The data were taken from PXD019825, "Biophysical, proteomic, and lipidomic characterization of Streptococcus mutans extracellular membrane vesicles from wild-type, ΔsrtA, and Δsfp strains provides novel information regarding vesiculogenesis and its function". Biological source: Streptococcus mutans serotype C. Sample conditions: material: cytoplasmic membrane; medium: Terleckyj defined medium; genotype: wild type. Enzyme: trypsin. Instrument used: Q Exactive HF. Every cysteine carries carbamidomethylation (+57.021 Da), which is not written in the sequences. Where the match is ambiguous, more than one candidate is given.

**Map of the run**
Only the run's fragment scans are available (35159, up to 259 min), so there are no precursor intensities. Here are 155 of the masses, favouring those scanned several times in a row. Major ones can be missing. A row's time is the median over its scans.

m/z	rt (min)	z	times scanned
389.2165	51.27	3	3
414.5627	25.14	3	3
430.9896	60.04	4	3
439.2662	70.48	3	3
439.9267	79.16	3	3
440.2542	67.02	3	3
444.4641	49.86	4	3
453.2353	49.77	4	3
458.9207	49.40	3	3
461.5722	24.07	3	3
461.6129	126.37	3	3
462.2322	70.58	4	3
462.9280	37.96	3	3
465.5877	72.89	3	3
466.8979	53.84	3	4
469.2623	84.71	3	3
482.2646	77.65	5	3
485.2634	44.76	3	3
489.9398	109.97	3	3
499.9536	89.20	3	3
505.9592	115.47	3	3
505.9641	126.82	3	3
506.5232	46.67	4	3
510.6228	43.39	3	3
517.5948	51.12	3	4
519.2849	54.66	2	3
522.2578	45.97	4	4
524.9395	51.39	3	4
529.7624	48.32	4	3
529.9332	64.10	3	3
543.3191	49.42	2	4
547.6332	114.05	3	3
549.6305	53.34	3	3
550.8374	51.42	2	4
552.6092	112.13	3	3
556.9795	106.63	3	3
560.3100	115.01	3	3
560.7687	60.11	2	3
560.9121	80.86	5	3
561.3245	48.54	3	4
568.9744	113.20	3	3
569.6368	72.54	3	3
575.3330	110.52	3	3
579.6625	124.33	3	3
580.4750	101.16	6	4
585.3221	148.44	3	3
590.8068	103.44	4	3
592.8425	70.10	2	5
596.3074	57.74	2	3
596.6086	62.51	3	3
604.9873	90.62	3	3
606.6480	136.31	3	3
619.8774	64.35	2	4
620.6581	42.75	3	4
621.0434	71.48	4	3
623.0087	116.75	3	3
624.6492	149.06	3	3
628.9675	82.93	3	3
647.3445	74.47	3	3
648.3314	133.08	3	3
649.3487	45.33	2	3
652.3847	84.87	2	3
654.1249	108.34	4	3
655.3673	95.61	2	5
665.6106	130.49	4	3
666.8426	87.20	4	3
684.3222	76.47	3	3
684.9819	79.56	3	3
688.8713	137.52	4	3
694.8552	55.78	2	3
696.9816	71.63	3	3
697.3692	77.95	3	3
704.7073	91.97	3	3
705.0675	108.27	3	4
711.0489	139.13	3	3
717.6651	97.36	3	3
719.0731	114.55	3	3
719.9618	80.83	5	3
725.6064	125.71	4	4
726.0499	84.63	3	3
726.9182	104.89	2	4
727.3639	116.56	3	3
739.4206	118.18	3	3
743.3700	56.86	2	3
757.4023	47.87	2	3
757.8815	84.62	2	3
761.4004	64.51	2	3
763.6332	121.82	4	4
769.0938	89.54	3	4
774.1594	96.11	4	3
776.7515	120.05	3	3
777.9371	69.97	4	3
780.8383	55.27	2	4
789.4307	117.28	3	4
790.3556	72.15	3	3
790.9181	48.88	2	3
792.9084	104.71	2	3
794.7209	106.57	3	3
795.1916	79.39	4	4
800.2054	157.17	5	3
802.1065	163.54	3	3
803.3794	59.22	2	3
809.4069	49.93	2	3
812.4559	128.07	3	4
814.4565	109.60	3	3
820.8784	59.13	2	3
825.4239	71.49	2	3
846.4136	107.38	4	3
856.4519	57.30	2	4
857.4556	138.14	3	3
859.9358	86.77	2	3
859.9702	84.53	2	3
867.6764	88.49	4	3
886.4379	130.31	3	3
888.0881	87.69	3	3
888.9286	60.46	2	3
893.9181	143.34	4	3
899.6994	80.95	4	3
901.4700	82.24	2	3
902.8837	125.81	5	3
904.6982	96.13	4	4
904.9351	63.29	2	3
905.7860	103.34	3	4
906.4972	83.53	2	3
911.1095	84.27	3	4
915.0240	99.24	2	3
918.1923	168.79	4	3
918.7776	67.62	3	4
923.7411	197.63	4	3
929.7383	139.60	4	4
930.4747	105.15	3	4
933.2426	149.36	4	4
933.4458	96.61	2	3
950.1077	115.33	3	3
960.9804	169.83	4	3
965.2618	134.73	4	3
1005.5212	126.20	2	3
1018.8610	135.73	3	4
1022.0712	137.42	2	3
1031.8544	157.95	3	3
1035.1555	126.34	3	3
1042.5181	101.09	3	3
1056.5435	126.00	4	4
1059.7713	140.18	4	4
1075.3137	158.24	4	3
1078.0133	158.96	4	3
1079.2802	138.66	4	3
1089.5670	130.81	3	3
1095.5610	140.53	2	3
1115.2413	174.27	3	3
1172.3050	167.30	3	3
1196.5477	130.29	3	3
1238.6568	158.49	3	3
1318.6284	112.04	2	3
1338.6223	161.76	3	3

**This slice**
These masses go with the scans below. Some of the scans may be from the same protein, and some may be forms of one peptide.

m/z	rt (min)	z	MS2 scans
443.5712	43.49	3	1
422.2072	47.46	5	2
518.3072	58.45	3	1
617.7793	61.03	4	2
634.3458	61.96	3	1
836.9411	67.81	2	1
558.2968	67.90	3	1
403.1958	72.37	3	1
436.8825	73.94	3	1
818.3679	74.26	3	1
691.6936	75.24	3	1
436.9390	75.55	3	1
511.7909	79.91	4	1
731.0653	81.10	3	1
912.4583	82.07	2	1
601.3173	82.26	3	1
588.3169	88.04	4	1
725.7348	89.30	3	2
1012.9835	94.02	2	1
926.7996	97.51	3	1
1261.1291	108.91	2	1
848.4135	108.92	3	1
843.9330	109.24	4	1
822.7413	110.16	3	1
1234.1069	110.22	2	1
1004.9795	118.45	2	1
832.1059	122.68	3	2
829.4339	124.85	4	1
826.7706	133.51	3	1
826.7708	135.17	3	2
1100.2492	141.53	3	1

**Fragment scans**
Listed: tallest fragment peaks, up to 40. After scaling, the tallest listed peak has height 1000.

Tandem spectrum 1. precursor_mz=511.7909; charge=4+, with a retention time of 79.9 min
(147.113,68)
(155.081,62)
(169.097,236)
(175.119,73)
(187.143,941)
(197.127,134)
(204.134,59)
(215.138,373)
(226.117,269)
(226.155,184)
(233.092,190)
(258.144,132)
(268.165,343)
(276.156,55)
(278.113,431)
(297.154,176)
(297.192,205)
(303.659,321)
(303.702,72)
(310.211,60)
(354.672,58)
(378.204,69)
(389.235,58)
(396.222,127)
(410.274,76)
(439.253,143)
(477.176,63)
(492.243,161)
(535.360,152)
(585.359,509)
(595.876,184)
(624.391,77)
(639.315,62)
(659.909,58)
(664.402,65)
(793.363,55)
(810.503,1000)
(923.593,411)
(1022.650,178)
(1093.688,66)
First choice: TIYNFSAGPAVLPKPVLEK (99%)
Source protein: Phosphoserine aminotransferase (serC, Q8DSV3)
Labelled peaks:
147.11 → y(1)
155.08 → int(GP)
169.10 → int(PA)
187.14 → a(2)
197.13 → b(2)-H2O
215.14 → b(2)
226.12 → int(AGP)
226.16 → int(PK)
258.14 → y(2)-H2O
268.17 → int(PAV)
276.16 → y(2)
278.11 → int(YN)
297.15 → int(AGPA)
310.21 → int(VLP)
378.20 → b(3)
389.24 → y(3)
439.25 → int(PVLE)
492.24 → b(4)
535.36 → int(PKPVL)
585.36 → y(5)
595.88 → y(11)++
624.39 → y(12)++
639.32 → b(5)
659.91 → y(13)++
664.40 → int(PKPVLE)
810.50 → y(7)
923.59 → y(8)
1022.65 → y(9)
1093.69 → y(10)

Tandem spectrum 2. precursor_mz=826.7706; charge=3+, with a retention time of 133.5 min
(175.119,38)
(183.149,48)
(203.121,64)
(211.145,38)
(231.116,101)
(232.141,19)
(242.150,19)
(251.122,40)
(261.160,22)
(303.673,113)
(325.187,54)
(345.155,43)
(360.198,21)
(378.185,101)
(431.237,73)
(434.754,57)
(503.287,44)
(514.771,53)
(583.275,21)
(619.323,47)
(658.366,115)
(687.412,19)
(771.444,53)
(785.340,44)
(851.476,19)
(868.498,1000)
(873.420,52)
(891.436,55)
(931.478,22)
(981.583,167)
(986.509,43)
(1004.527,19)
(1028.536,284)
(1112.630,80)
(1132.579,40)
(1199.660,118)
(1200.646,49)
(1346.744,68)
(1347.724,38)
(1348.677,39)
First choice: VMFLQGGASLQFSMLPLNLAQGR (99%)
Source protein: Phosphoserine aminotransferase (serC, Q8DSV3)
Labelled peaks:
175.12 → y(1)
183.15 → int(LP-CO)
203.12 → a(2)
211.15 → int(LP)
231.12 → b(2)
232.14 → y(2)
242.15 → int(LQ)
261.16 → int(FL)
325.19 → int(PLN)
360.20 → y(3)
378.19 → b(3)
431.24 → y(4)
434.75 → y(8)++
619.32 → b(5)
658.37 → y(6)
771.44 → y(7)
851.48 → y(8)-NH3
868.50 → y(8)
873.42 → b(9)-H2O
891.44 → b(9)
981.58 → y(9)
986.51 → b(10)-H2O
1004.53 → b(10)
1112.63 → y(10)
1132.58 → b(11)
1199.66 → y(11)
1346.74 → y(12)
1348.68 → b(13)-H2O

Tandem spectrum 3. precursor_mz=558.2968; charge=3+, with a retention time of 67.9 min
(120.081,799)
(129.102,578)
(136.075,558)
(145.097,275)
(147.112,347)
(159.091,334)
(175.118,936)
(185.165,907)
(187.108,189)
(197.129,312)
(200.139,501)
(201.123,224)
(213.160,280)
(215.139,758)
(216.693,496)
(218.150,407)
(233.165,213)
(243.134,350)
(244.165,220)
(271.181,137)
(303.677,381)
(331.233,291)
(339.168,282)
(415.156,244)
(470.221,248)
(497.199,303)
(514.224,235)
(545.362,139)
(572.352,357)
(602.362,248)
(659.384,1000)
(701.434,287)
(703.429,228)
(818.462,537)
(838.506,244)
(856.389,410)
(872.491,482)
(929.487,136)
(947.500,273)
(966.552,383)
First choice: NGQDVVLEDGTTIIAK (99%)
Source protein: Ribonuclease Z (rnz, Q8DT90)
Labelled peaks:
129.10 → y(1)-H2O
147.11 → y(1)
200.14 → y(2)-H2O
201.12 → y(2)-NH3
218.15 → y(2)
331.23 → y(3)
415.16 → b(4)
497.20 → b(5)-NH3
514.22 → b(5)
545.36 → y(5)
703.43 → y(7)
818.46 → y(8)
929.49 → y(9)-H2O
947.50 → y(9)

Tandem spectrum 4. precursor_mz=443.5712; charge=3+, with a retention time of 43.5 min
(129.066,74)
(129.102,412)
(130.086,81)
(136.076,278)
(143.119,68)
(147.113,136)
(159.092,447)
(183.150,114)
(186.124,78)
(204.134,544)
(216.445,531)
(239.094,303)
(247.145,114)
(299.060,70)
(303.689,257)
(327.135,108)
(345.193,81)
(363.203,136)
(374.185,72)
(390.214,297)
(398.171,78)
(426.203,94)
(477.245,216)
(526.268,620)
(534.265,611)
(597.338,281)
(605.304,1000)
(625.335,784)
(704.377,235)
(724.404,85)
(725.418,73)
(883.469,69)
First choice: KAYYVVAGSWGK (99%)
Source protein: Phosphoserine aminotransferase (serC, Q8DSV3)
Labelled peaks:
129.07 → int(AG)
129.10 → y(1)-H2O
130.09 → y(1)-NH3
136.08 → Imm-Y
147.11 → y(1)
159.09 → Imm-W
186.12 → y(2)-H2O
204.13 → y(2)
327.14 → int(YY)
345.19 → b(3)-H2O
363.20 → b(3)
390.21 → y(3)
398.17 → int(AYY)
426.20 → int(YYV)
477.25 → y(4)
526.27 → b(4)
534.27 → y(5)
597.34 → a(5)
605.30 → y(6)
625.34 → b(5)
704.38 → y(7)
724.40 → b(6)

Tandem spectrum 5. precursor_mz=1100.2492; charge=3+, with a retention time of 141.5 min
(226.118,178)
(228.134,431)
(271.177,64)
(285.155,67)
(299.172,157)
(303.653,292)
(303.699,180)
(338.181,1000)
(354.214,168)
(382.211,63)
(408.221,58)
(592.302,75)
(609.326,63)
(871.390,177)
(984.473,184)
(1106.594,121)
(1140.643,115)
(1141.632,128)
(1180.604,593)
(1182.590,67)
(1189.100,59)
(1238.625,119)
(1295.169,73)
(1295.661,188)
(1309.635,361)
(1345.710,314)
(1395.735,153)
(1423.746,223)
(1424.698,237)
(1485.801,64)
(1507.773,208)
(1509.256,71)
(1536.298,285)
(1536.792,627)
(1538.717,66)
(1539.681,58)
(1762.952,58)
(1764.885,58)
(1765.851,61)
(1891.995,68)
First choice: NIGPAGVTIVIVREDLLNDEPVLSSMLDYR (99%)
Source protein: Phosphoserine aminotransferase (serC, Q8DSV3)
Labelled peaks:
226.12 → int(GPA)
228.13 → b(2)
285.16 → b(3)
338.18 → y(2)
354.21 → a(4)
382.21 → b(4)
592.30 → b(7)-NH3
609.33 → b(7)
871.39 → y(7)
984.47 → y(8)
1180.60 → y(10)
1189.10 → y(20)++
1238.63 → y(21)++
1295.17 → y(22)++
1295.66 → y(22)++ iso1
1309.64 → y(11)
1345.71 → y(23)++
1423.75 → b(27)++
1424.70 → y(12)
1507.77 → y(27)++
1536.30 → y(28)++
1536.79 → y(28)++ iso1
1538.72 → y(13)
1764.89 → y(15)

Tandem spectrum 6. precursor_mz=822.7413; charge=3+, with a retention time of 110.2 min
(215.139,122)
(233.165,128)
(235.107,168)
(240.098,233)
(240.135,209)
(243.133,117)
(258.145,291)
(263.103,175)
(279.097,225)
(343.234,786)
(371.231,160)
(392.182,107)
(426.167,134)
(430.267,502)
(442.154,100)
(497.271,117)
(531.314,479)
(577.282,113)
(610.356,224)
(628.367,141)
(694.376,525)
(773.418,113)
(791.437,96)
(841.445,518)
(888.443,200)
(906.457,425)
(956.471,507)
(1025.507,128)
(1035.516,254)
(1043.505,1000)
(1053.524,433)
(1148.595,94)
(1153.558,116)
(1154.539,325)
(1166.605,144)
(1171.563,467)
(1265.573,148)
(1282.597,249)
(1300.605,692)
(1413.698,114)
First choice: EKSGLLYDFIEQSDFYTSPVK (99%)
Source protein: Phosphoserine aminotransferase (serC, Q8DSV3)
Labelled peaks:
215.14 → int(IE-CO)
235.11 → int(DF-CO)
240.14 → b(2)-H2O
243.13 → int(IE)
258.15 → b(2)
263.10 → int(DF)
279.10 → int(YD)
343.23 → y(3)
371.23 → int(SGLL)
392.18 → int(LYD)
426.17 → int(YDF)
430.27 → y(4)
497.27 → b(5)-H2O
531.31 → y(5)
577.28 → y(10)-H2O++
610.36 → b(6)-H2O
628.37 → b(6)
694.38 → y(6)
773.42 → b(7)-H2O
791.44 → b(7)
841.45 → y(7)
888.44 → b(8)-H2O
906.46 → b(8)
956.47 → y(8)
1035.52 → b(9)-H2O
1043.51 → y(9)
1053.52 → b(9)
1148.60 → b(10)-H2O
1153.56 → y(10)-H2O
1154.54 → y(10)-NH3
1166.61 → b(10)
1171.56 → y(10)
1282.60 → y(11)-H2O
1300.61 → y(11)
1413.70 → y(12)

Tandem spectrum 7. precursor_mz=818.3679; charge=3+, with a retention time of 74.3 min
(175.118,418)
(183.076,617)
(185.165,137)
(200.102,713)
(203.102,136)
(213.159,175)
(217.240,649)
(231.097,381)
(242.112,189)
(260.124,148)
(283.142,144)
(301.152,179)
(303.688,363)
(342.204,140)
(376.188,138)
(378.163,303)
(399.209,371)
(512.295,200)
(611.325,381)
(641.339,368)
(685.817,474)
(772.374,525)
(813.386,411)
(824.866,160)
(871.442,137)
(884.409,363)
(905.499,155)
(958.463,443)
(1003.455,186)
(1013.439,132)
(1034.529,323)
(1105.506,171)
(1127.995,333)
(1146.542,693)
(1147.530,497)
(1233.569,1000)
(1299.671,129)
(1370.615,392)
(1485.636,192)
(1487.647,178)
First choice: AQTEFLDYN(deam)HSGMSVMELSHR (95%)
Source protein: Phosphoserine aminotransferase (serC, Q8DSV3)
Labelled peaks:
175.12 → y(1)
183.08 → b(2)-NH3
200.10 → b(2)
203.10 → int(TE-CO)
231.10 → int(TE)
283.14 → b(3)-H2O
301.15 → b(3)
376.19 → int(FLD)
378.16 → int(TEF)
399.21 → y(3)
512.30 → y(4)
641.34 → y(5)
685.82 → y(12)++
772.37 → y(6)
824.87 → y(14)++
871.44 → y(7)
958.46 → y(8)
1003.46 → y(17)-H2O++
1146.54 → y(10)
1233.57 → y(11)
1370.62 → y(12)
1485.64 → y(13)

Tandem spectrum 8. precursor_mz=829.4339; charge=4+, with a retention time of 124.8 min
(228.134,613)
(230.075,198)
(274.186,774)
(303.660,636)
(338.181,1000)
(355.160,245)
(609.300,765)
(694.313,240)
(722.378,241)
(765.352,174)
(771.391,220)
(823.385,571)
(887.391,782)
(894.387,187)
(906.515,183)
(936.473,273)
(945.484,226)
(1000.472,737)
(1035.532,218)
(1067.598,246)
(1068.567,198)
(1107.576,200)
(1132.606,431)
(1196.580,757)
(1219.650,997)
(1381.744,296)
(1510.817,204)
Relative to scan 5, this peptide measures about 15.98 Da heavier. Recurring here: that scan's b(2) and y(2). Shifted by that mass: that scan's y(8) to 1000.47.
First choice: NIGPAGVTIVIVREDLLNDEPVLSSM(ox)LDYR (60%)
Source protein: Phosphoserine aminotransferase (serC, Q8DSV3), if the peptide is right
Labelled peaks:
228.13 → b(2)
338.18 → y(2)
887.39 → y(7)
936.47 → y(8)-CH4SO
1000.47 → y(8)

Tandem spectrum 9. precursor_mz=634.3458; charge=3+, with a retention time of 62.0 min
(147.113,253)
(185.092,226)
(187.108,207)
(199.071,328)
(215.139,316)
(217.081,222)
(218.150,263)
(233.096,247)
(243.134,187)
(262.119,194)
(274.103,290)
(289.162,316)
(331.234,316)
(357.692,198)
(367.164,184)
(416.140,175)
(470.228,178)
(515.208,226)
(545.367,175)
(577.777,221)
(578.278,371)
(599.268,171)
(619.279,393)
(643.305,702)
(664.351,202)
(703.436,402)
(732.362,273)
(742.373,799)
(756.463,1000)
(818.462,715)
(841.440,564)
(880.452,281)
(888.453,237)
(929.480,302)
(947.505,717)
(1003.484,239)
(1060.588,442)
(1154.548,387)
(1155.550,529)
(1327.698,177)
Against scan 3, this peptide measures about 228.15 Da heavier. The peaks in common include scan 3's y(1), y(2), y(3), y(5), y(7), y(8) and y(9). Moved by the same mass: that scan's b(4) to 643.31 (b(6) here), b(5) to 742.37 (b(7) here).
First choice: VKN(deam)GQDVVLEDGTTIIAK (85%); VKNGQ(deam)DVVLEDGTTIIAK (10%)
Same sequence; the site is what is uncertain.
Source protein: Ribonuclease Z (rnz, Q8DT90)
Labelled peaks (best match):
147.11 → y(1)
215.14 → int(TI)
218.15 → y(2)
243.13 → int(LE)
274.10 → int(DGT)
331.23 → y(3)
416.14 → int(N(deam)GQD)
545.37 → y(5)
643.31 → b(6)
703.44 → y(7)
742.37 → b(7)
818.46 → y(8)
841.44 → b(8)
947.51 → y(9)
1060.59 → y(10)

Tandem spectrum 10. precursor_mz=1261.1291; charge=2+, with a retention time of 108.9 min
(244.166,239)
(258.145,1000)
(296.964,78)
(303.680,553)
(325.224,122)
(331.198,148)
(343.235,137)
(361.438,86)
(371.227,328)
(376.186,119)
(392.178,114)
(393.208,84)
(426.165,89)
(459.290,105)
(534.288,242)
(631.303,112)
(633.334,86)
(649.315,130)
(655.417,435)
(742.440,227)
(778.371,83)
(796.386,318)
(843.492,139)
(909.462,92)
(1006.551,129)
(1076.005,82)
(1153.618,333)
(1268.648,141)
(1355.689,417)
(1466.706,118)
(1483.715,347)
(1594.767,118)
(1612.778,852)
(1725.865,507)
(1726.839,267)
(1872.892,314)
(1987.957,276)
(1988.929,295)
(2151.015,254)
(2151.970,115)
First choice: SGLLYDFIEQSDFYTSPVKSPK (99%)
Source protein: Phosphoserine aminotransferase (serC, Q8DSV3)
Labelled peaks:
244.17 → y(2)
258.15 → b(3)
325.22 → int(PVK)
331.20 → y(3)
343.24 → a(4)
371.23 → b(4)
376.19 → int(DFI)
392.18 → int(LYD)
426.17 → int(YDF)
459.29 → y(4)
534.29 → b(5)
631.30 → b(6)-H2O
649.32 → b(6)
655.42 → y(6)
742.44 → y(7)
778.37 → b(7)-H2O
796.39 → b(7)
843.49 → y(8)
909.46 → b(8)
1006.55 → y(9)
1076.01 → y(18)++
1153.62 → y(10)
1268.65 → y(11)
1355.69 → y(12)
1466.71 → y(13)-NH3
1483.72 → y(13)
1594.77 → y(14)-H2O
1612.78 → y(14)
1725.87 → y(15)
1987.96 → y(17)
2151.02 → y(18)

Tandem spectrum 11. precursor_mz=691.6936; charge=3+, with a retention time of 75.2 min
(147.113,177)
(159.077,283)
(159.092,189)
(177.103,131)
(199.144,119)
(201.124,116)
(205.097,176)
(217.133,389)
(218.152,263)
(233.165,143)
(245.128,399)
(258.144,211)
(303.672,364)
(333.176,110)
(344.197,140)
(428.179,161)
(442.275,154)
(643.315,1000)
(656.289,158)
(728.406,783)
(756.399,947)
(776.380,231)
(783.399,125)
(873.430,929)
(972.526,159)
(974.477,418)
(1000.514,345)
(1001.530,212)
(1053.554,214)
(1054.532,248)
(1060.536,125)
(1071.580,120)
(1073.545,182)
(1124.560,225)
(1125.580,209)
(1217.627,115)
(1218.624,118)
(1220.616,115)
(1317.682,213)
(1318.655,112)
First choice: DRSVANIPFVTPSQDLDAK (99%)
Source protein: Phosphoserine aminotransferase (serC, Q8DSV3)
Labelled peaks:
147.11 → y(1)
201.12 → y(2)-NH3
217.13 → int(PF-CO)
218.15 → y(2)
245.13 → int(PF)
258.14 → int(SVA)
333.18 → y(3)
344.20 → int(PFV)
428.18 → int(PSQD)
643.32 → b(6)
656.29 → int(PSQDLD)
728.41 → a(7)
756.40 → b(7)
776.38 → y(7)
873.43 → y(8)
972.53 → a(9)
974.48 → y(9)
1000.51 → b(9)
1073.55 → y(10)
1220.62 → y(11)

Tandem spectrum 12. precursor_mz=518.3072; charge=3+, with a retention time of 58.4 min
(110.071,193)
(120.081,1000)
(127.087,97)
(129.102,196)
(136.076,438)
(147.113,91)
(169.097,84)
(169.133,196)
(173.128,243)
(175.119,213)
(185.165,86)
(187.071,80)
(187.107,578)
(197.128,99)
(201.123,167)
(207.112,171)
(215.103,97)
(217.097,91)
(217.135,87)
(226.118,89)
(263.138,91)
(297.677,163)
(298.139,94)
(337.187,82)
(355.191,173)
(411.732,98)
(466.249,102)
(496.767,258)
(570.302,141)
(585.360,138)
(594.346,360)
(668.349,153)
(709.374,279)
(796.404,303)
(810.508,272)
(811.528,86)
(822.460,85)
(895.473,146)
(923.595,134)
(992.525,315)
Against scan 1, this peptide measures about 491.23 Da lighter. The peaks in common include that scan's y(1), y(5), y(7) and y(8).
First choice: FSAGPAVLPKPVLEK (85%)
Source protein: Phosphoserine aminotransferase (serC, Q8DSV3)
Labelled peaks:
120.08 → Imm-F
129.10 → y(1)-H2O
147.11 → y(1)
207.11 → a(2)
217.10 → b(2)-H2O
226.12 → int(AGP)
585.36 → y(5)
810.51 → y(7)
822.46 → b(9)-H2O
923.60 → y(8)

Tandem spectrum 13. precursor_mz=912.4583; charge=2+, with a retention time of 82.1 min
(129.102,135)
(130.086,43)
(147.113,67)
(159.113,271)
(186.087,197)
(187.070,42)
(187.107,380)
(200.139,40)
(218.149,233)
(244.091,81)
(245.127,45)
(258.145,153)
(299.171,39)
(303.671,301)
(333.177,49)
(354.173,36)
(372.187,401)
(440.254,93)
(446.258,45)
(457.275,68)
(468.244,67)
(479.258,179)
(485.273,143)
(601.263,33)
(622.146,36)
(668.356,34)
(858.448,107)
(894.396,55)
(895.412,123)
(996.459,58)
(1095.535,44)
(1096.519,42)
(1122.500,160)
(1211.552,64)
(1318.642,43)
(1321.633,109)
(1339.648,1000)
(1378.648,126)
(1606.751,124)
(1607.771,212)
Against scan 11, this peptide measures about 249.16 Da lighter. Recurring here: scan 11's y(1), y(2) and y(3).
First choice: SVANIPFVTPSQDLDAK with a sodium ion in place of a proton (+21.982 Da) (unlocalised) (90%)
Source protein: Phosphoserine aminotransferase (serC, Q8DSV3)
Labelled peaks:
129.10 → y(1)-H2O
130.09 → y(1)-NH3
147.11 → y(1)
159.11 → a(2)
186.09 → int(AN)
187.07 → int(DA)
187.11 → b(2)
200.14 → y(2)-H2O
218.15 → y(2)
245.13 → int(PF)
258.15 → b(3)
299.17 → int(ANI)
333.18 → y(3)
354.17 → b(4)-H2O
372.19 → b(4)
446.26 → y(4)
457.28 → a(5)
468.24 → b(5)-NH3
485.27 → b(5)
895.41 → y(8)
996.46 → y(9)
1095.54 → y(10)
1321.63 → y(12)-H2O
1339.65 → y(12)
1378.65 → b(13)
1606.75 → b(15)

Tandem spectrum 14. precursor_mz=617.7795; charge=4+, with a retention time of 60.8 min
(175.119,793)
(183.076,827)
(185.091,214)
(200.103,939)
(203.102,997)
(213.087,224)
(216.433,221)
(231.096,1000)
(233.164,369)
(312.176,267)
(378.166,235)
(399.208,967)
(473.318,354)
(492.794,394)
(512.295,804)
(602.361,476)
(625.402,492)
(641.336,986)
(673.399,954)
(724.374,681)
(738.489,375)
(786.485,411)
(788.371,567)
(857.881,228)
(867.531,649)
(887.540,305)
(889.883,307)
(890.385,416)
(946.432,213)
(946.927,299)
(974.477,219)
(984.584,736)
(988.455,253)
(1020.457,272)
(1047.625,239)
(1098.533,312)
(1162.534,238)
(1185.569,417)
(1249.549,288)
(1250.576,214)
Relative to scan 7, this peptide measures about 15.01 Da heavier. The peaks in common include scan 7's b(2), y(1), y(3), y(4) and y(5).
First choice: AQTEFLDYNHSGMSVM(ox)ELSHR (99%)
Source protein: Phosphoserine aminotransferase (serC, Q8DSV3)
Labelled peaks:
175.12 → y(1)
183.08 → b(2)-NH3
200.10 → b(2)
312.18 → y(2)
378.17 → int(TEF)
399.21 → y(3)
512.30 → y(4)
641.34 → y(5)
724.37 → y(6)-CH4SO
788.37 → y(6)
857.88 → y(15)-CH4SO++
889.88 → y(15)++
890.39 → y(15)++ iso1
946.43 → y(16)++
946.93 → y(16)++ iso1
974.48 → y(8)
1098.53 → y(10)-CH4SO
1162.53 → y(10)
1185.57 → y(11)-CH4SO
Further peaks fit a co-eluting peptide: KGNVILLEPTIAEAVKR [z=3] - y(4) 473.32, y(5) 602.36, b(6) 625.40, y(6) 673.40, b(7) 738.49, y(7) 786.49, b(8) 867.53, y(9) 984.58

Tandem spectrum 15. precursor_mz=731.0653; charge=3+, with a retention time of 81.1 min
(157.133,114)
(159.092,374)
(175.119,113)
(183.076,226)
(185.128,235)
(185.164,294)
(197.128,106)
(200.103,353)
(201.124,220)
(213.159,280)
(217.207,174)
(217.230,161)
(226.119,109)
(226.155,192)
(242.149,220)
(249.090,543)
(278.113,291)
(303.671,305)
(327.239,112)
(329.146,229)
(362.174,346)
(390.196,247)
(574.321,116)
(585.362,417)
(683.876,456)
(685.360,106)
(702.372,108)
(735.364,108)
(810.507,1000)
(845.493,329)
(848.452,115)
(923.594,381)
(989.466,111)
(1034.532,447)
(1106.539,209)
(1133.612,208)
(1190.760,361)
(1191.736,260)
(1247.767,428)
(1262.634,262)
Relative to scan 1, the neutral mass is about 147.04 Da heavier. Shared peaks include that scan's y(5), y(7) and y(8). Shifted by that mass: that scan's b(2) to 362.17 (b(3) here).
First choice: M(ox)TIYNFSAGPAVLPKPVLEK (90%)
Source protein: Phosphoserine aminotransferase (serC, Q8DSV3)
Labelled peaks:
226.12 → int(AGP)
249.09 → b(2)
362.17 → b(3)
585.36 → y(5)
810.51 → y(7)
923.59 → y(8)
1190.76 → y(11)
1247.77 → y(12)

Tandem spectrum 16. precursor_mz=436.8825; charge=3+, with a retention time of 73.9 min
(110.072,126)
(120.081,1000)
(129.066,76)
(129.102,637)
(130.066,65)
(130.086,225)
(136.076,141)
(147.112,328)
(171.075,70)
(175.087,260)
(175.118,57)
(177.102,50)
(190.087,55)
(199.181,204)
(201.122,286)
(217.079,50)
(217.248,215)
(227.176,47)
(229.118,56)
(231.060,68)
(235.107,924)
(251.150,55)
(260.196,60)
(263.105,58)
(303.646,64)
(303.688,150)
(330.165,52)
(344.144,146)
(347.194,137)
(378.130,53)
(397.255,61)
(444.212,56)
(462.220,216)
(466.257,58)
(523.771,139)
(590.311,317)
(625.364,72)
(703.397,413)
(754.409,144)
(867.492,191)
First choice: DFDDIIKDAEK (99%)
Source protein: Phosphoserine aminotransferase (serC, Q8DSV3)
Labelled peaks:
120.08 → Imm-F
129.10 → y(1)-H2O
130.07 → y(2)-NH3++
130.09 → y(1)-NH3
147.11 → y(1)
199.18 → int(II-CO)
201.12 → int(DI-CO)
227.18 → int(II)
229.12 → int(DI)
231.06 → int(DD)
235.11 → a(2)
263.11 → b(2)
330.17 → y(3)-NH3
344.14 → int(DDI)
347.19 → y(3)
378.13 → b(3)
444.21 → y(4)-H2O
462.22 → y(4)
466.26 → y(8)++
523.77 → y(9)++
590.31 → y(5)
703.40 → y(6)

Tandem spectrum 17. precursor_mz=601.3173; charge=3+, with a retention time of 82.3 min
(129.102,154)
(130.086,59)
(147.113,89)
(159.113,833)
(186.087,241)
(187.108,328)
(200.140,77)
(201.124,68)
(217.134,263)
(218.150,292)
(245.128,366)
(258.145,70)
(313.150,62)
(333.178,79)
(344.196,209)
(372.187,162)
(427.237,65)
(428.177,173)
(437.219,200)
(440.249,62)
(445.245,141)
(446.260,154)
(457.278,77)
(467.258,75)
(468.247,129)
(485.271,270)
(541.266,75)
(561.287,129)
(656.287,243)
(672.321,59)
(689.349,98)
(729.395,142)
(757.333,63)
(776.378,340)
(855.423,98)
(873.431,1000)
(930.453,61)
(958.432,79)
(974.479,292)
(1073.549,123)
Against scan 13, this peptide measures about 21.97 Da lighter. Recurring here: that scan's b(2), b(3), b(4), b(5), y(1), y(2), y(3) and y(4). Shifted by that mass: scan 13's y(8) to 873.43, y(9) to 974.48, y(10) to 1073.55.
First choice: SVANIPFVTPSQDLDAK (99%)
Source protein: Phosphoserine aminotransferase (serC, Q8DSV3)
Labelled peaks:
129.10 → y(1)-H2O
130.09 → y(1)-NH3
147.11 → y(1)
159.11 → a(2)
186.09 → int(AN)
187.11 → b(2)
200.14 → y(2)-H2O
201.12 → y(2)-NH3
217.13 → int(PF-CO)
218.15 → y(2)
245.13 → int(PF)
258.15 → b(3)
313.15 → int(PSQ)
333.18 → y(3)
344.20 → int(PFV)
372.19 → b(4)
428.18 → int(PSQD)
437.22 → y(8)++
445.25 → int(PFVT)
446.26 → y(4)
457.28 → a(5)
467.26 → b(5)-H2O
468.25 → b(5)-NH3
485.27 → b(5)
561.29 → y(5)
656.29 → int(PSQDLD)
672.32 → y(6)-NH3
689.35 → y(6)
729.40 → b(7)
776.38 → y(7)
855.42 → y(8)-H2O
873.43 → y(8)
974.48 → y(9)
1073.55 → y(10)

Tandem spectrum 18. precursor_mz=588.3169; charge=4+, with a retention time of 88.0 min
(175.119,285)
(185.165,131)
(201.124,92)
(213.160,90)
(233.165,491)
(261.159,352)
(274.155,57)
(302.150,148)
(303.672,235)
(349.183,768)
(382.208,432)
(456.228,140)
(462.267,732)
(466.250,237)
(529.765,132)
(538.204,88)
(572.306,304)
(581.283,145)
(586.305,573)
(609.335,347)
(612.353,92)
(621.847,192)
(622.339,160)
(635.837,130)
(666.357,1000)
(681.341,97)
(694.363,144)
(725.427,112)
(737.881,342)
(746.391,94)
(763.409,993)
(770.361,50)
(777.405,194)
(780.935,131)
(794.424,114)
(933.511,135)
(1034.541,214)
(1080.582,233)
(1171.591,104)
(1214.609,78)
First choice: IFITHLHGDHVFGLPGFLSSR (99%)
Source protein: Ribonuclease Z (rnz, Q8DT90)
Labelled peaks:
175.12 → y(1)
201.12 → int(LS)
233.17 → a(2)
261.16 → b(2)
302.15 → int(PGF)
349.18 → y(3)
382.21 → y(7)++
462.27 → y(4)
586.31 → b(10)++
609.34 → y(5)
612.35 → b(5)
635.84 → b(11)++
666.36 → y(6)
725.43 → b(6)
737.88 → b(13)++
746.39 → y(20)+++
763.41 → y(7)
794.42 → b(14)++
933.51 → y(9)
1034.54 → b(9)
1080.58 → y(10)
1171.59 → b(10)

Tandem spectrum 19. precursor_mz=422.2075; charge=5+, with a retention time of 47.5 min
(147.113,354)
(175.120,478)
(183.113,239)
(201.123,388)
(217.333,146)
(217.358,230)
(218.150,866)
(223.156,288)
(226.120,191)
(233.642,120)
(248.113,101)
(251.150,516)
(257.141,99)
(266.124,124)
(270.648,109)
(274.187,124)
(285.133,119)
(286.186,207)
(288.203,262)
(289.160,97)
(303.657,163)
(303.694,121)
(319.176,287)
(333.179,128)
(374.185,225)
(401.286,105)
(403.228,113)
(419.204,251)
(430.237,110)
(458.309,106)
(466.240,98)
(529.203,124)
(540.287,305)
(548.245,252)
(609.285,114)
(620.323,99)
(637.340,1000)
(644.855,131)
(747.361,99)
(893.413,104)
First choice: TSGAHLPYHIHFHEFDAK (90%)
Source protein: Ribonuclease Z (rnz, Q8DT90)
Labelled peaks:
147.11 → y(1)
201.12 → y(2)-NH3
218.15 → y(2)
266.12 → int(GAH)
333.18 → y(3)
529.20 → int(HEFD)
609.29 → y(5)
893.41 → y(7)

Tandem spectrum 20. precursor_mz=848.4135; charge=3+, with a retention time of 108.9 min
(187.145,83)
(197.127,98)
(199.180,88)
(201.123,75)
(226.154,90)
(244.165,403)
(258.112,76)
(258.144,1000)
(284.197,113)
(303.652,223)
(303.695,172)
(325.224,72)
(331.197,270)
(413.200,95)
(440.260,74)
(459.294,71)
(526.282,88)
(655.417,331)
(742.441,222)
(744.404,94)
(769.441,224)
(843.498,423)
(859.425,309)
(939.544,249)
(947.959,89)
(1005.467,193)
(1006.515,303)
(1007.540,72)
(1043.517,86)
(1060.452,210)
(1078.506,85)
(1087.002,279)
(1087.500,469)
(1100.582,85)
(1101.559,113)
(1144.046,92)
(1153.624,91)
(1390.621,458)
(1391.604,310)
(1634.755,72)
Relative to scan 10, the neutral mass is about 21.98 Da heavier. The peaks in common include scan 10's b(3), y(2), y(3), y(4), y(6), y(7), y(8) and y(10). Moved by the same mass, divided by the ion's charge: that scan's y(14) to 1634.76, y(18)++ to 1087.00.
First choice: SGLLYDFIEQSDFYTSPVKSPK plus a sodium ion in place of a proton (+21.982 Da), site not determined (90%)
Source protein: Phosphoserine aminotransferase (serC, Q8DSV3)
Labelled peaks:
197.13 → int(PV)
226.15 → y(2)-H2O
244.17 → y(2)
258.14 → b(3)
284.20 → int(GLL)
325.22 → int(PVK)
331.20 → y(3)
459.29 → y(4)
655.42 → y(6)
742.44 → y(7)
843.50 → y(8)
947.96 → y(16)++
1005.47 → y(17)++
1078.51 → y(18)-NH3++
1087.00 → y(18)++
1087.50 → y(18)++ iso1
1153.62 → y(10)
1390.62 → b(12)
1634.76 → y(14)

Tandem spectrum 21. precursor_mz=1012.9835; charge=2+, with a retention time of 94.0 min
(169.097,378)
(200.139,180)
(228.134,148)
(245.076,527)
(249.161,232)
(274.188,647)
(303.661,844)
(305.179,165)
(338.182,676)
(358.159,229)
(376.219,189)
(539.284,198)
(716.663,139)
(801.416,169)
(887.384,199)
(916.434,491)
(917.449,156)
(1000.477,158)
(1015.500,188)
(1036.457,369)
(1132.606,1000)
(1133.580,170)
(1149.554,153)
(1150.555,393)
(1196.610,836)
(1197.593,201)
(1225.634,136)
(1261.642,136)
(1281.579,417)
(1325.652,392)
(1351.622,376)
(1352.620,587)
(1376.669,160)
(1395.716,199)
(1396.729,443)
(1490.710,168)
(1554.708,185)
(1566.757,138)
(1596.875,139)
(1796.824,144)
First choice: EDLLNDEPVLSSM(ox)LDYR (90%)
Source protein: Phosphoserine aminotransferase (serC, Q8DSV3)
Labelled peaks:
245.08 → b(2)
338.18 → y(2)
358.16 → b(3)
887.38 → y(7)
1000.48 → y(8)
1196.61 → y(10)
1261.64 → y(11)-CH4SO
1325.65 → y(11)
1376.67 → y(12)-CH4SO
1490.71 → y(13)-CH4SO
1554.71 → y(13)

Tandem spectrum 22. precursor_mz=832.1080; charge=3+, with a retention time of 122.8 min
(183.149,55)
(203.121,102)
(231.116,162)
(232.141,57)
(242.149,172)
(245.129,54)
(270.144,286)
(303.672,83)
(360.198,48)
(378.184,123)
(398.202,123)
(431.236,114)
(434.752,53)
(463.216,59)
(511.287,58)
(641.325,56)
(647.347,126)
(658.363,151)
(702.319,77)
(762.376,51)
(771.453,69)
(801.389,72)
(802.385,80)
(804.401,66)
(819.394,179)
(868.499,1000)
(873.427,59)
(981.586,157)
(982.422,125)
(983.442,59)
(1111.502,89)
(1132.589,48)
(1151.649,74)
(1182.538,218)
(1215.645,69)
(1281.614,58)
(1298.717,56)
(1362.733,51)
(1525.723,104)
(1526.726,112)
Compared with scan 2, the neutral mass is about 16.01 Da heavier. Shared peaks include scan 2's y(2), y(3), y(4), y(6), y(7), y(8), y(8)++ and y(9). Shifted by that mass: that scan's y(11) to 1215.65, y(12) to 1362.73.
First choice: VMFLQGGASLQFSM(ox)LPLNLAQGR (90%)
Source protein: Phosphoserine aminotransferase (serC, Q8DSV3)
Labelled peaks:
203.12 → a(2)
231.12 → b(2)
232.14 → y(2)
242.15 → int(LQ)
360.20 → y(3)
378.18 → b(3)
431.24 → y(4)
434.75 → y(8)++
641.33 → y(6)-NH3
658.36 → y(6)
771.45 → y(7)
804.40 → b(8)
868.50 → y(8)
873.43 → b(9)-H2O
981.59 → y(9)
1132.59 → b(11)
1151.65 → y(11)-CH4SO
1215.65 → y(11)
1298.72 → y(12)-CH4SO
1362.73 → y(12)

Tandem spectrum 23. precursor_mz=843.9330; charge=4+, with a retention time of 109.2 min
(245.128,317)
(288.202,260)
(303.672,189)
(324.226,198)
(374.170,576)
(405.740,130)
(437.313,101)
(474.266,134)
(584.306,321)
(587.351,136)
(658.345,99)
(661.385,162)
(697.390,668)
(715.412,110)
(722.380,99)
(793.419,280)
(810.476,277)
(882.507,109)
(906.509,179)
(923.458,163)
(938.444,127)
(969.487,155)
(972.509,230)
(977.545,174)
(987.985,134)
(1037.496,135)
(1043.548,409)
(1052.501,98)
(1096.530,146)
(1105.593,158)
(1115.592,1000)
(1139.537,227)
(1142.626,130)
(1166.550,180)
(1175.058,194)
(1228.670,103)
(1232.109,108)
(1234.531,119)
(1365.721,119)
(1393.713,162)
First choice: TIPFEPILLASSEETTYDHIPEIDSAKIDK (90%)
Source protein: Phosphoserine aminotransferase (serC, Q8DSV3)
Labelled peaks:
324.23 → int(PIL)
374.17 → int(PFE)
437.31 → int(PILL)
584.31 → int(PFEPI)
661.39 → y(6)
697.39 → int(PFEPIL)
923.46 → y(16)++
987.99 → y(17)++
1052.50 → y(18)++
1115.59 → y(10)
1139.54 → y(20)++
1166.55 → y(21)-NH3++
1175.06 → y(21)++
1228.67 → y(11)
1365.72 → y(12)
Further peaks fit a co-eluting peptide: EHFPEVQAVEMEGAAIAQAAYAAK [z=3] - y(7) 722.38, y(8) 793.42, b(9) 1037.50, y(12) 1105.59

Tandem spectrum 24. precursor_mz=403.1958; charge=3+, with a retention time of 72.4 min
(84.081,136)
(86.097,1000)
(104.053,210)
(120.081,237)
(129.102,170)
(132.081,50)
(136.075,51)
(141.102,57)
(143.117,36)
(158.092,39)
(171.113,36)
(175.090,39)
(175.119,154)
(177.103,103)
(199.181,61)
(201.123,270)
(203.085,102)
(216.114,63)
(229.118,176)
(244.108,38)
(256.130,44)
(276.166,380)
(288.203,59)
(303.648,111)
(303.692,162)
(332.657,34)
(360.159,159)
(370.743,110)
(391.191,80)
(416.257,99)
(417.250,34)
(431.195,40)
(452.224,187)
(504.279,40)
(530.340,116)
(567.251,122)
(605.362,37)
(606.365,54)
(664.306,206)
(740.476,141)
First choice: DLMAIPDNYR (99%)
Source protein: Phosphoserine aminotransferase (serC, Q8DSV3)
Labelled peaks:
86.10 → Imm-L/I
104.05 → Imm-M
136.08 → Imm-Y
158.09 → y(1)-NH3
175.09 → int(MA-CO)
175.12 → y(1)
201.12 → a(2)
203.09 → int(MA)
229.12 → b(2)
332.66 → y(5)++
360.16 → b(3)
431.20 → b(4)
452.22 → y(3)
567.25 → y(4)
664.31 → y(5)

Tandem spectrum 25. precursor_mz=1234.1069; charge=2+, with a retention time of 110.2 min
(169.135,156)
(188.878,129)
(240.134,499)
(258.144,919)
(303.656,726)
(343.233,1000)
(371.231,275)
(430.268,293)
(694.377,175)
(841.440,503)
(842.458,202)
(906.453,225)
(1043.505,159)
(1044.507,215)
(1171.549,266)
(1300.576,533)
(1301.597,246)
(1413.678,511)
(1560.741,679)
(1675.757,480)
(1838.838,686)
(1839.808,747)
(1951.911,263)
First choice: EKSGLLYDFIEQSDFYTSPVK selected as M+1 (99%)
Source protein: Phosphoserine aminotransferase (serC, Q8DSV3)
Labelled peaks:
240.13 → b(2)-H2O
258.14 → b(2)
343.23 → y(3)
430.27 → y(4)
694.38 → y(6)
841.44 → y(7)
906.45 → b(8)
1043.51 → y(9)
1044.51 → y(9) iso1
1171.55 → y(10)
1300.58 → y(11)
1413.68 → y(12)
1560.74 → y(13)
1675.76 → y(14)
1838.84 → y(15)
1951.91 → y(16)

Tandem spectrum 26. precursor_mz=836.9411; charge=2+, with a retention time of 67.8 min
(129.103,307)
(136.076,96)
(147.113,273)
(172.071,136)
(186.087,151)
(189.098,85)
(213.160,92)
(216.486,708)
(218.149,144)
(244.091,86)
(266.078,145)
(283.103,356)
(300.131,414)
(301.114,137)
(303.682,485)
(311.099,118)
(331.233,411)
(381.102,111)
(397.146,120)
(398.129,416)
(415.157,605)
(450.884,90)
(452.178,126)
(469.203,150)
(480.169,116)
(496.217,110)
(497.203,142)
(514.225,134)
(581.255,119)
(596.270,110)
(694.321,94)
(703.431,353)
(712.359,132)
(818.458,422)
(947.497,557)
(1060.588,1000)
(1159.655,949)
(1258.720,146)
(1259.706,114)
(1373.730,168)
Same neutral mass as scan 3, at another charge and at about the same time. Shared peaks include scan 3's b(4), b(5), y(1), y(2), y(3), y(7), y(8) and y(9).
First choice: NGQDVVLEDGTTIIAK (99%)
Source protein: Ribonuclease Z (rnz, Q8DT90)
Labelled peaks:
129.10 → y(1)-H2O
147.11 → y(1)
172.07 → b(2)
186.09 → int(GQ)
213.16 → int(VL)
218.15 → y(2)
244.09 → int(QD)
283.10 → b(3)-NH3
300.13 → b(3)
301.11 → int(GQD)
331.23 → y(3)
397.15 → b(4)-H2O
398.13 → b(4)-NH3
415.16 → b(4)
496.22 → b(5)-H2O
497.20 → b(5)-NH3
514.23 → b(5)
596.27 → b(6)-NH3
703.43 → y(7)
818.46 → y(8)
947.50 → y(9)
1060.59 → y(10)
1159.66 → y(11)
1258.72 → y(12)

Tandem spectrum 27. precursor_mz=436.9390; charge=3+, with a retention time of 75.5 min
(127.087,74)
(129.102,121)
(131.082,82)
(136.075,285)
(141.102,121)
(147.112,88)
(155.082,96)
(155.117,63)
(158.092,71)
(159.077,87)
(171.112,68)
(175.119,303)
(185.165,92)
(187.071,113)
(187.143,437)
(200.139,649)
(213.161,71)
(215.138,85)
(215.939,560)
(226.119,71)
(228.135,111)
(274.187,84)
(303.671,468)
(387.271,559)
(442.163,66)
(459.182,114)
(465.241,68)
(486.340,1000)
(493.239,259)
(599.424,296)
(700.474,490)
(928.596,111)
First choice: NIGPAGVTIVIVR (99%)
Source protein: Phosphoserine aminotransferase (serC, Q8DSV3)
Labelled peaks:
127.09 → int(GP-CO)
155.08 → int(GP)
158.09 → y(1)-NH3
171.11 → int(IG)
175.12 → y(1)
185.17 → int(IV-CO)
187.14 → int(TI-CO)
200.14 → a(2)
213.16 → int(IV)
215.14 → int(TI)
226.12 → int(GPA)
228.14 → b(2)
274.19 → y(2)
387.27 → y(3)
486.34 → y(4)
493.24 → b(6)-NH3
599.42 → y(5)
700.47 → y(6)

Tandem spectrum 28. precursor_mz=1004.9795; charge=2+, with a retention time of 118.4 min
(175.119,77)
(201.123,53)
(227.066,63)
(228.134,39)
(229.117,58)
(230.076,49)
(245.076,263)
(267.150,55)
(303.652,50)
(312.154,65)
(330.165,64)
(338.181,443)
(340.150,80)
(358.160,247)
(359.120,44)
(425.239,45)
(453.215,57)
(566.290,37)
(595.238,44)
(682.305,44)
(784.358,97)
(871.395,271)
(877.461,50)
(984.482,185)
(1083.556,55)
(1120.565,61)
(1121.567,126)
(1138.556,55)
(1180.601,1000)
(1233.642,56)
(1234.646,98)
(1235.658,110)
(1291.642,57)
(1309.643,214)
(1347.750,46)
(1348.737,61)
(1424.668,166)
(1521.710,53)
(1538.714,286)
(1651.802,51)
Against scan 21, the neutral mass is about 16.01 Da lighter. Shared peaks include that scan's b(2), b(3) and y(2). Moved by the same mass: that scan's y(7) to 871.40, y(8) to 984.48, y(10) to 1180.60, y(11) to 1309.64, y(13) to 1538.71.
First choice: EDLLNDEPVLSSMLDYR (99%)
Source protein: Phosphoserine aminotransferase (serC, Q8DSV3)
Labelled peaks:
175.12 → y(1)
201.12 → int(LS)
227.07 → b(2)-H2O
228.13 → int(LN)
229.12 → int(DL)
230.08 → int(ND)
245.08 → b(2)
330.17 → a(3)
338.18 → y(2)
340.15 → b(3)-H2O
358.16 → b(3)
359.12 → int(NDE)
566.29 → y(4)
682.31 → b(6)-H2O
784.36 → y(6)
871.40 → y(7)
984.48 → y(8)
1083.56 → y(9)
1138.56 → b(10)
1180.60 → y(10)
1291.64 → y(11)-H2O
1309.64 → y(11)
1424.67 → y(12)
1538.71 → y(13)
1651.80 → y(14)

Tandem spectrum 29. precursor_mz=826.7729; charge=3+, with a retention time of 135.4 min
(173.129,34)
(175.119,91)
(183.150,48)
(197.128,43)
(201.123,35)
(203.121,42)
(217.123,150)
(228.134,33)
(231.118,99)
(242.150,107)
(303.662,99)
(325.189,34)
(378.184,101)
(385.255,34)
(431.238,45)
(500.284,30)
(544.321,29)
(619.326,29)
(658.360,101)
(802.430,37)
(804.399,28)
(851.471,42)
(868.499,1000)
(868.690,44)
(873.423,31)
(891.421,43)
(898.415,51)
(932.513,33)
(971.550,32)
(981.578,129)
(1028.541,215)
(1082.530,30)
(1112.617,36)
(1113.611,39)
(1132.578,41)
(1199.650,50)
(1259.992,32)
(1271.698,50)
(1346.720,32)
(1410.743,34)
Same precursor as scan 2, but 2 min later. Shared peaks include scan 2's y(1), y(4), y(6), y(8), y(9), y(10), y(11) and y(12).
First choice: VMFLQGGASLQFSMLPLNLAQGR (99%)
Source protein: Phosphoserine aminotransferase (serC, Q8DSV3)
Labelled peaks:
173.13 → int(SL-CO)
175.12 → y(1)
201.12 → int(SL)
203.12 → a(2)
228.13 → int(LN)
231.12 → b(2)
242.15 → int(LQ)
378.18 → b(3)
431.24 → y(4)
544.32 → y(5)
619.33 → b(5)
658.36 → y(6)
804.40 → b(8)
851.47 → y(8)-NH3
868.50 → y(8)
873.42 → b(9)-H2O
981.58 → y(9)
1112.62 → y(10)
1132.58 → b(11)
1199.65 → y(11)
1346.72 → y(12)

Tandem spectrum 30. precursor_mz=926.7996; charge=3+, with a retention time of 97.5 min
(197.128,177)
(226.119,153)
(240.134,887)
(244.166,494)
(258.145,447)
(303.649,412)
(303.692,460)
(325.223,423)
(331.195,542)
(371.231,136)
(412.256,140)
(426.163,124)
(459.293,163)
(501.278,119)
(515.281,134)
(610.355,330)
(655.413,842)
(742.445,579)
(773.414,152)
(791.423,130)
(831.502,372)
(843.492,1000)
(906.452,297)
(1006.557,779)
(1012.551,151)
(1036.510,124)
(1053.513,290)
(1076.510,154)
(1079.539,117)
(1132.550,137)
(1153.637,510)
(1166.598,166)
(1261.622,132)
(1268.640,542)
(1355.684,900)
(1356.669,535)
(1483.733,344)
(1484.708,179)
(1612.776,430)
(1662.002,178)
Relative to scan 10, the neutral mass is about 257.13 Da heavier. Recurring here: scan 10's y(7), y(8), y(9), y(10), y(11), y(12), y(13) and y(14). Moved by the same mass: that scan's b(3) to 515.28 (b(5) here), b(5) to 791.42 (b(7) here), b(6) to 906.45 (b(8) here), b(7) to 1053.51 (b(9) here), b(8) to 1166.60 (b(10) here).
First choice: EKSGLLYDFIEQSDFYTSPVKSPK (99%)
Source protein: Phosphoserine aminotransferase (serC, Q8DSV3)
Labelled peaks:
197.13 → int(PV)
240.13 → b(2)-H2O
244.17 → y(2)
258.15 → b(2)
325.22 → int(PVK)
331.20 → y(3)
412.26 → int(SPVK)
426.16 → int(YDF)
459.29 → y(4)
515.28 → b(5)
610.36 → b(6)-H2O
655.41 → y(6)
742.45 → y(7)
773.41 → b(7)-H2O
791.42 → b(7)
843.49 → y(8)
906.45 → b(8)
1006.56 → y(9)
1036.51 → b(9)-NH3
1053.51 → b(9)
1132.55 → y(19)++
1153.64 → y(10)
1166.60 → b(10)
1268.64 → y(11)
1355.68 → y(12)
1483.73 → y(13)
1612.78 → y(14)

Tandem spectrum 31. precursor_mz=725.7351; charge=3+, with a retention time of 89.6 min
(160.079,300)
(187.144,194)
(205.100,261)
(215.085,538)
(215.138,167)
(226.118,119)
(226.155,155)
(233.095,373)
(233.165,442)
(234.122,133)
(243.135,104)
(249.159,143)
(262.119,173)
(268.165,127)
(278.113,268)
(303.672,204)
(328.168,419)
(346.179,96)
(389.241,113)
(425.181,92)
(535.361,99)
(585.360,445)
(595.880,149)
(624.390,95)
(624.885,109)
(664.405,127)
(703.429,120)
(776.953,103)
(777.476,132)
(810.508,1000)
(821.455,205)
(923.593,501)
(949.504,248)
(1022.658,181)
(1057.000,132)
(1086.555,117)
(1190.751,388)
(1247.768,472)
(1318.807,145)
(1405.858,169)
Against scan 15, this peptide measures about 15.99 Da lighter. The peaks in common include scan 15's y(5), y(7), y(8), y(11) and y(12). Moved by the same mass: that scan's b(2) to 233.10, b(3) to 346.18.
First choice: MTIYNFSAGPAVLPKPVLEK (99%)
Source protein: Phosphoserine aminotransferase (serC, Q8DSV3)
Labelled peaks:
187.14 → int(TI-CO)
205.10 → a(2)
215.09 → b(2)-H2O
215.14 → int(TI)
226.12 → int(AGP)
226.16 → int(PK)
233.10 → b(2)
234.12 → int(NF-CO)
243.14 → int(LE)
262.12 → int(NF)
268.17 → int(PAV)
278.11 → int(YN)
328.17 → b(3)-H2O
346.18 → b(3)
389.24 → y(3)
425.18 → int(YNF)
535.36 → int(PKPVL)
585.36 → y(5)
595.88 → y(11)++
624.39 → y(12)++
664.41 → int(PKPVLE)
703.43 → y(14)++
776.95 → y(15)++
810.51 → y(7)
923.59 → y(8)
1022.66 → y(9)
1190.75 → y(11)
1247.77 → y(12)
1318.81 → y(13)

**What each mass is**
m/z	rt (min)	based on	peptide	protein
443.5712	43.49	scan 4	KAYYVVAGSWGK	serC
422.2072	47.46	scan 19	TSGAHLPYHIHFHEFDAK	rnz
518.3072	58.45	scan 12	FSAGPAVLPKPVLEK	serC
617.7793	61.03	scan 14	AQTEFLDYNHSGMSVM(ox)ELSHR	serC
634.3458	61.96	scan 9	VKN(deam)GQDVVLEDGTTIIAK (site uncertain)	rnz
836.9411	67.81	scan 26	NGQDVVLEDGTTIIAK	rnz
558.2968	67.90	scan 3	NGQDVVLEDGTTIIAK	rnz
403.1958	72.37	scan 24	DLMAIPDNYR	serC
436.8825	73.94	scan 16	DFDDIIKDAEK	serC
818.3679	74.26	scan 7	AQTEFLDYN(deam)HSGMSVMELSHR	serC
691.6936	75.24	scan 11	DRSVANIPFVTPSQDLDAK	serC
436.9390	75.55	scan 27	NIGPAGVTIVIVR	serC
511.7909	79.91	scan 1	TIYNFSAGPAVLPKPVLEK	serC
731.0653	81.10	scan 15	M(ox)TIYNFSAGPAVLPKPVLEK	serC
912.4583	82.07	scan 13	SVANIPFVTPSQDLDAK + a sodium ion in place of a proton (+21.982 Da) (site open)	serC
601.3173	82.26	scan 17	SVANIPFVTPSQDLDAK	serC
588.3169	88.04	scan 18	IFITHLHGDHVFGLPGFLSSR	rnz
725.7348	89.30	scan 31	MTIYNFSAGPAVLPKPVLEK	serC
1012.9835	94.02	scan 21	EDLLNDEPVLSSM(ox)LDYR	serC
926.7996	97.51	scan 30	EKSGLLYDFIEQSDFYTSPVKSPK	serC
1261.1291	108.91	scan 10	SGLLYDFIEQSDFYTSPVKSPK	serC
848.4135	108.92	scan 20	SGLLYDFIEQSDFYTSPVKSPK + a sodium ion in place of a proton (+21.982 Da) (site open)	serC
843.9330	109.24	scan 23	TIPFEPILLASSEETTYDHIPEIDSAKIDK	serC
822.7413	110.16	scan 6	EKSGLLYDFIEQSDFYTSPVK	serC
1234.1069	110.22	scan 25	EKSGLLYDFIEQSDFYTSPVK selected as M+1	serC
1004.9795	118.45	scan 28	EDLLNDEPVLSSMLDYR	serC
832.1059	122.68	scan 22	VMFLQGGASLQFSM(ox)LPLNLAQGR	serC
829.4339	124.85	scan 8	NIGPAGVTIVIVREDLLNDEPVLSSM(ox)LDYR (uncertain)	serC, if the peptide is right
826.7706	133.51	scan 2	VMFLQGGASLQFSMLPLNLAQGR	serC
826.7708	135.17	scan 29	VMFLQGGASLQFSMLPLNLAQGR	serC
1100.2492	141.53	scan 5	NIGPAGVTIVIVREDLLNDEPVLSSMLDYR	serC

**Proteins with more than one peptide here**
- Scans 1, 2, 4, 5, 6, 7, 10, 11, 12, 13, 14, 15, 16, 17, 20, 21, 22, 23, 24, 25, 27, 28, 29, 30 and 31: 17 peptides of Phosphoserine aminotransferase (serC, Q8DSV3). These scans cover residues 1-41, 44-54, 58-102, 114-143, 200-229 and 271-313 of its 363 residues. Scan 8 may belong here too.
- Scans 3, 9, 18, 19 and 26: 4 peptides of Ribonuclease Z (rnz, Q8DT90). These scans cover residues 59-79, 108-125 and 182-199 of its 309 residues.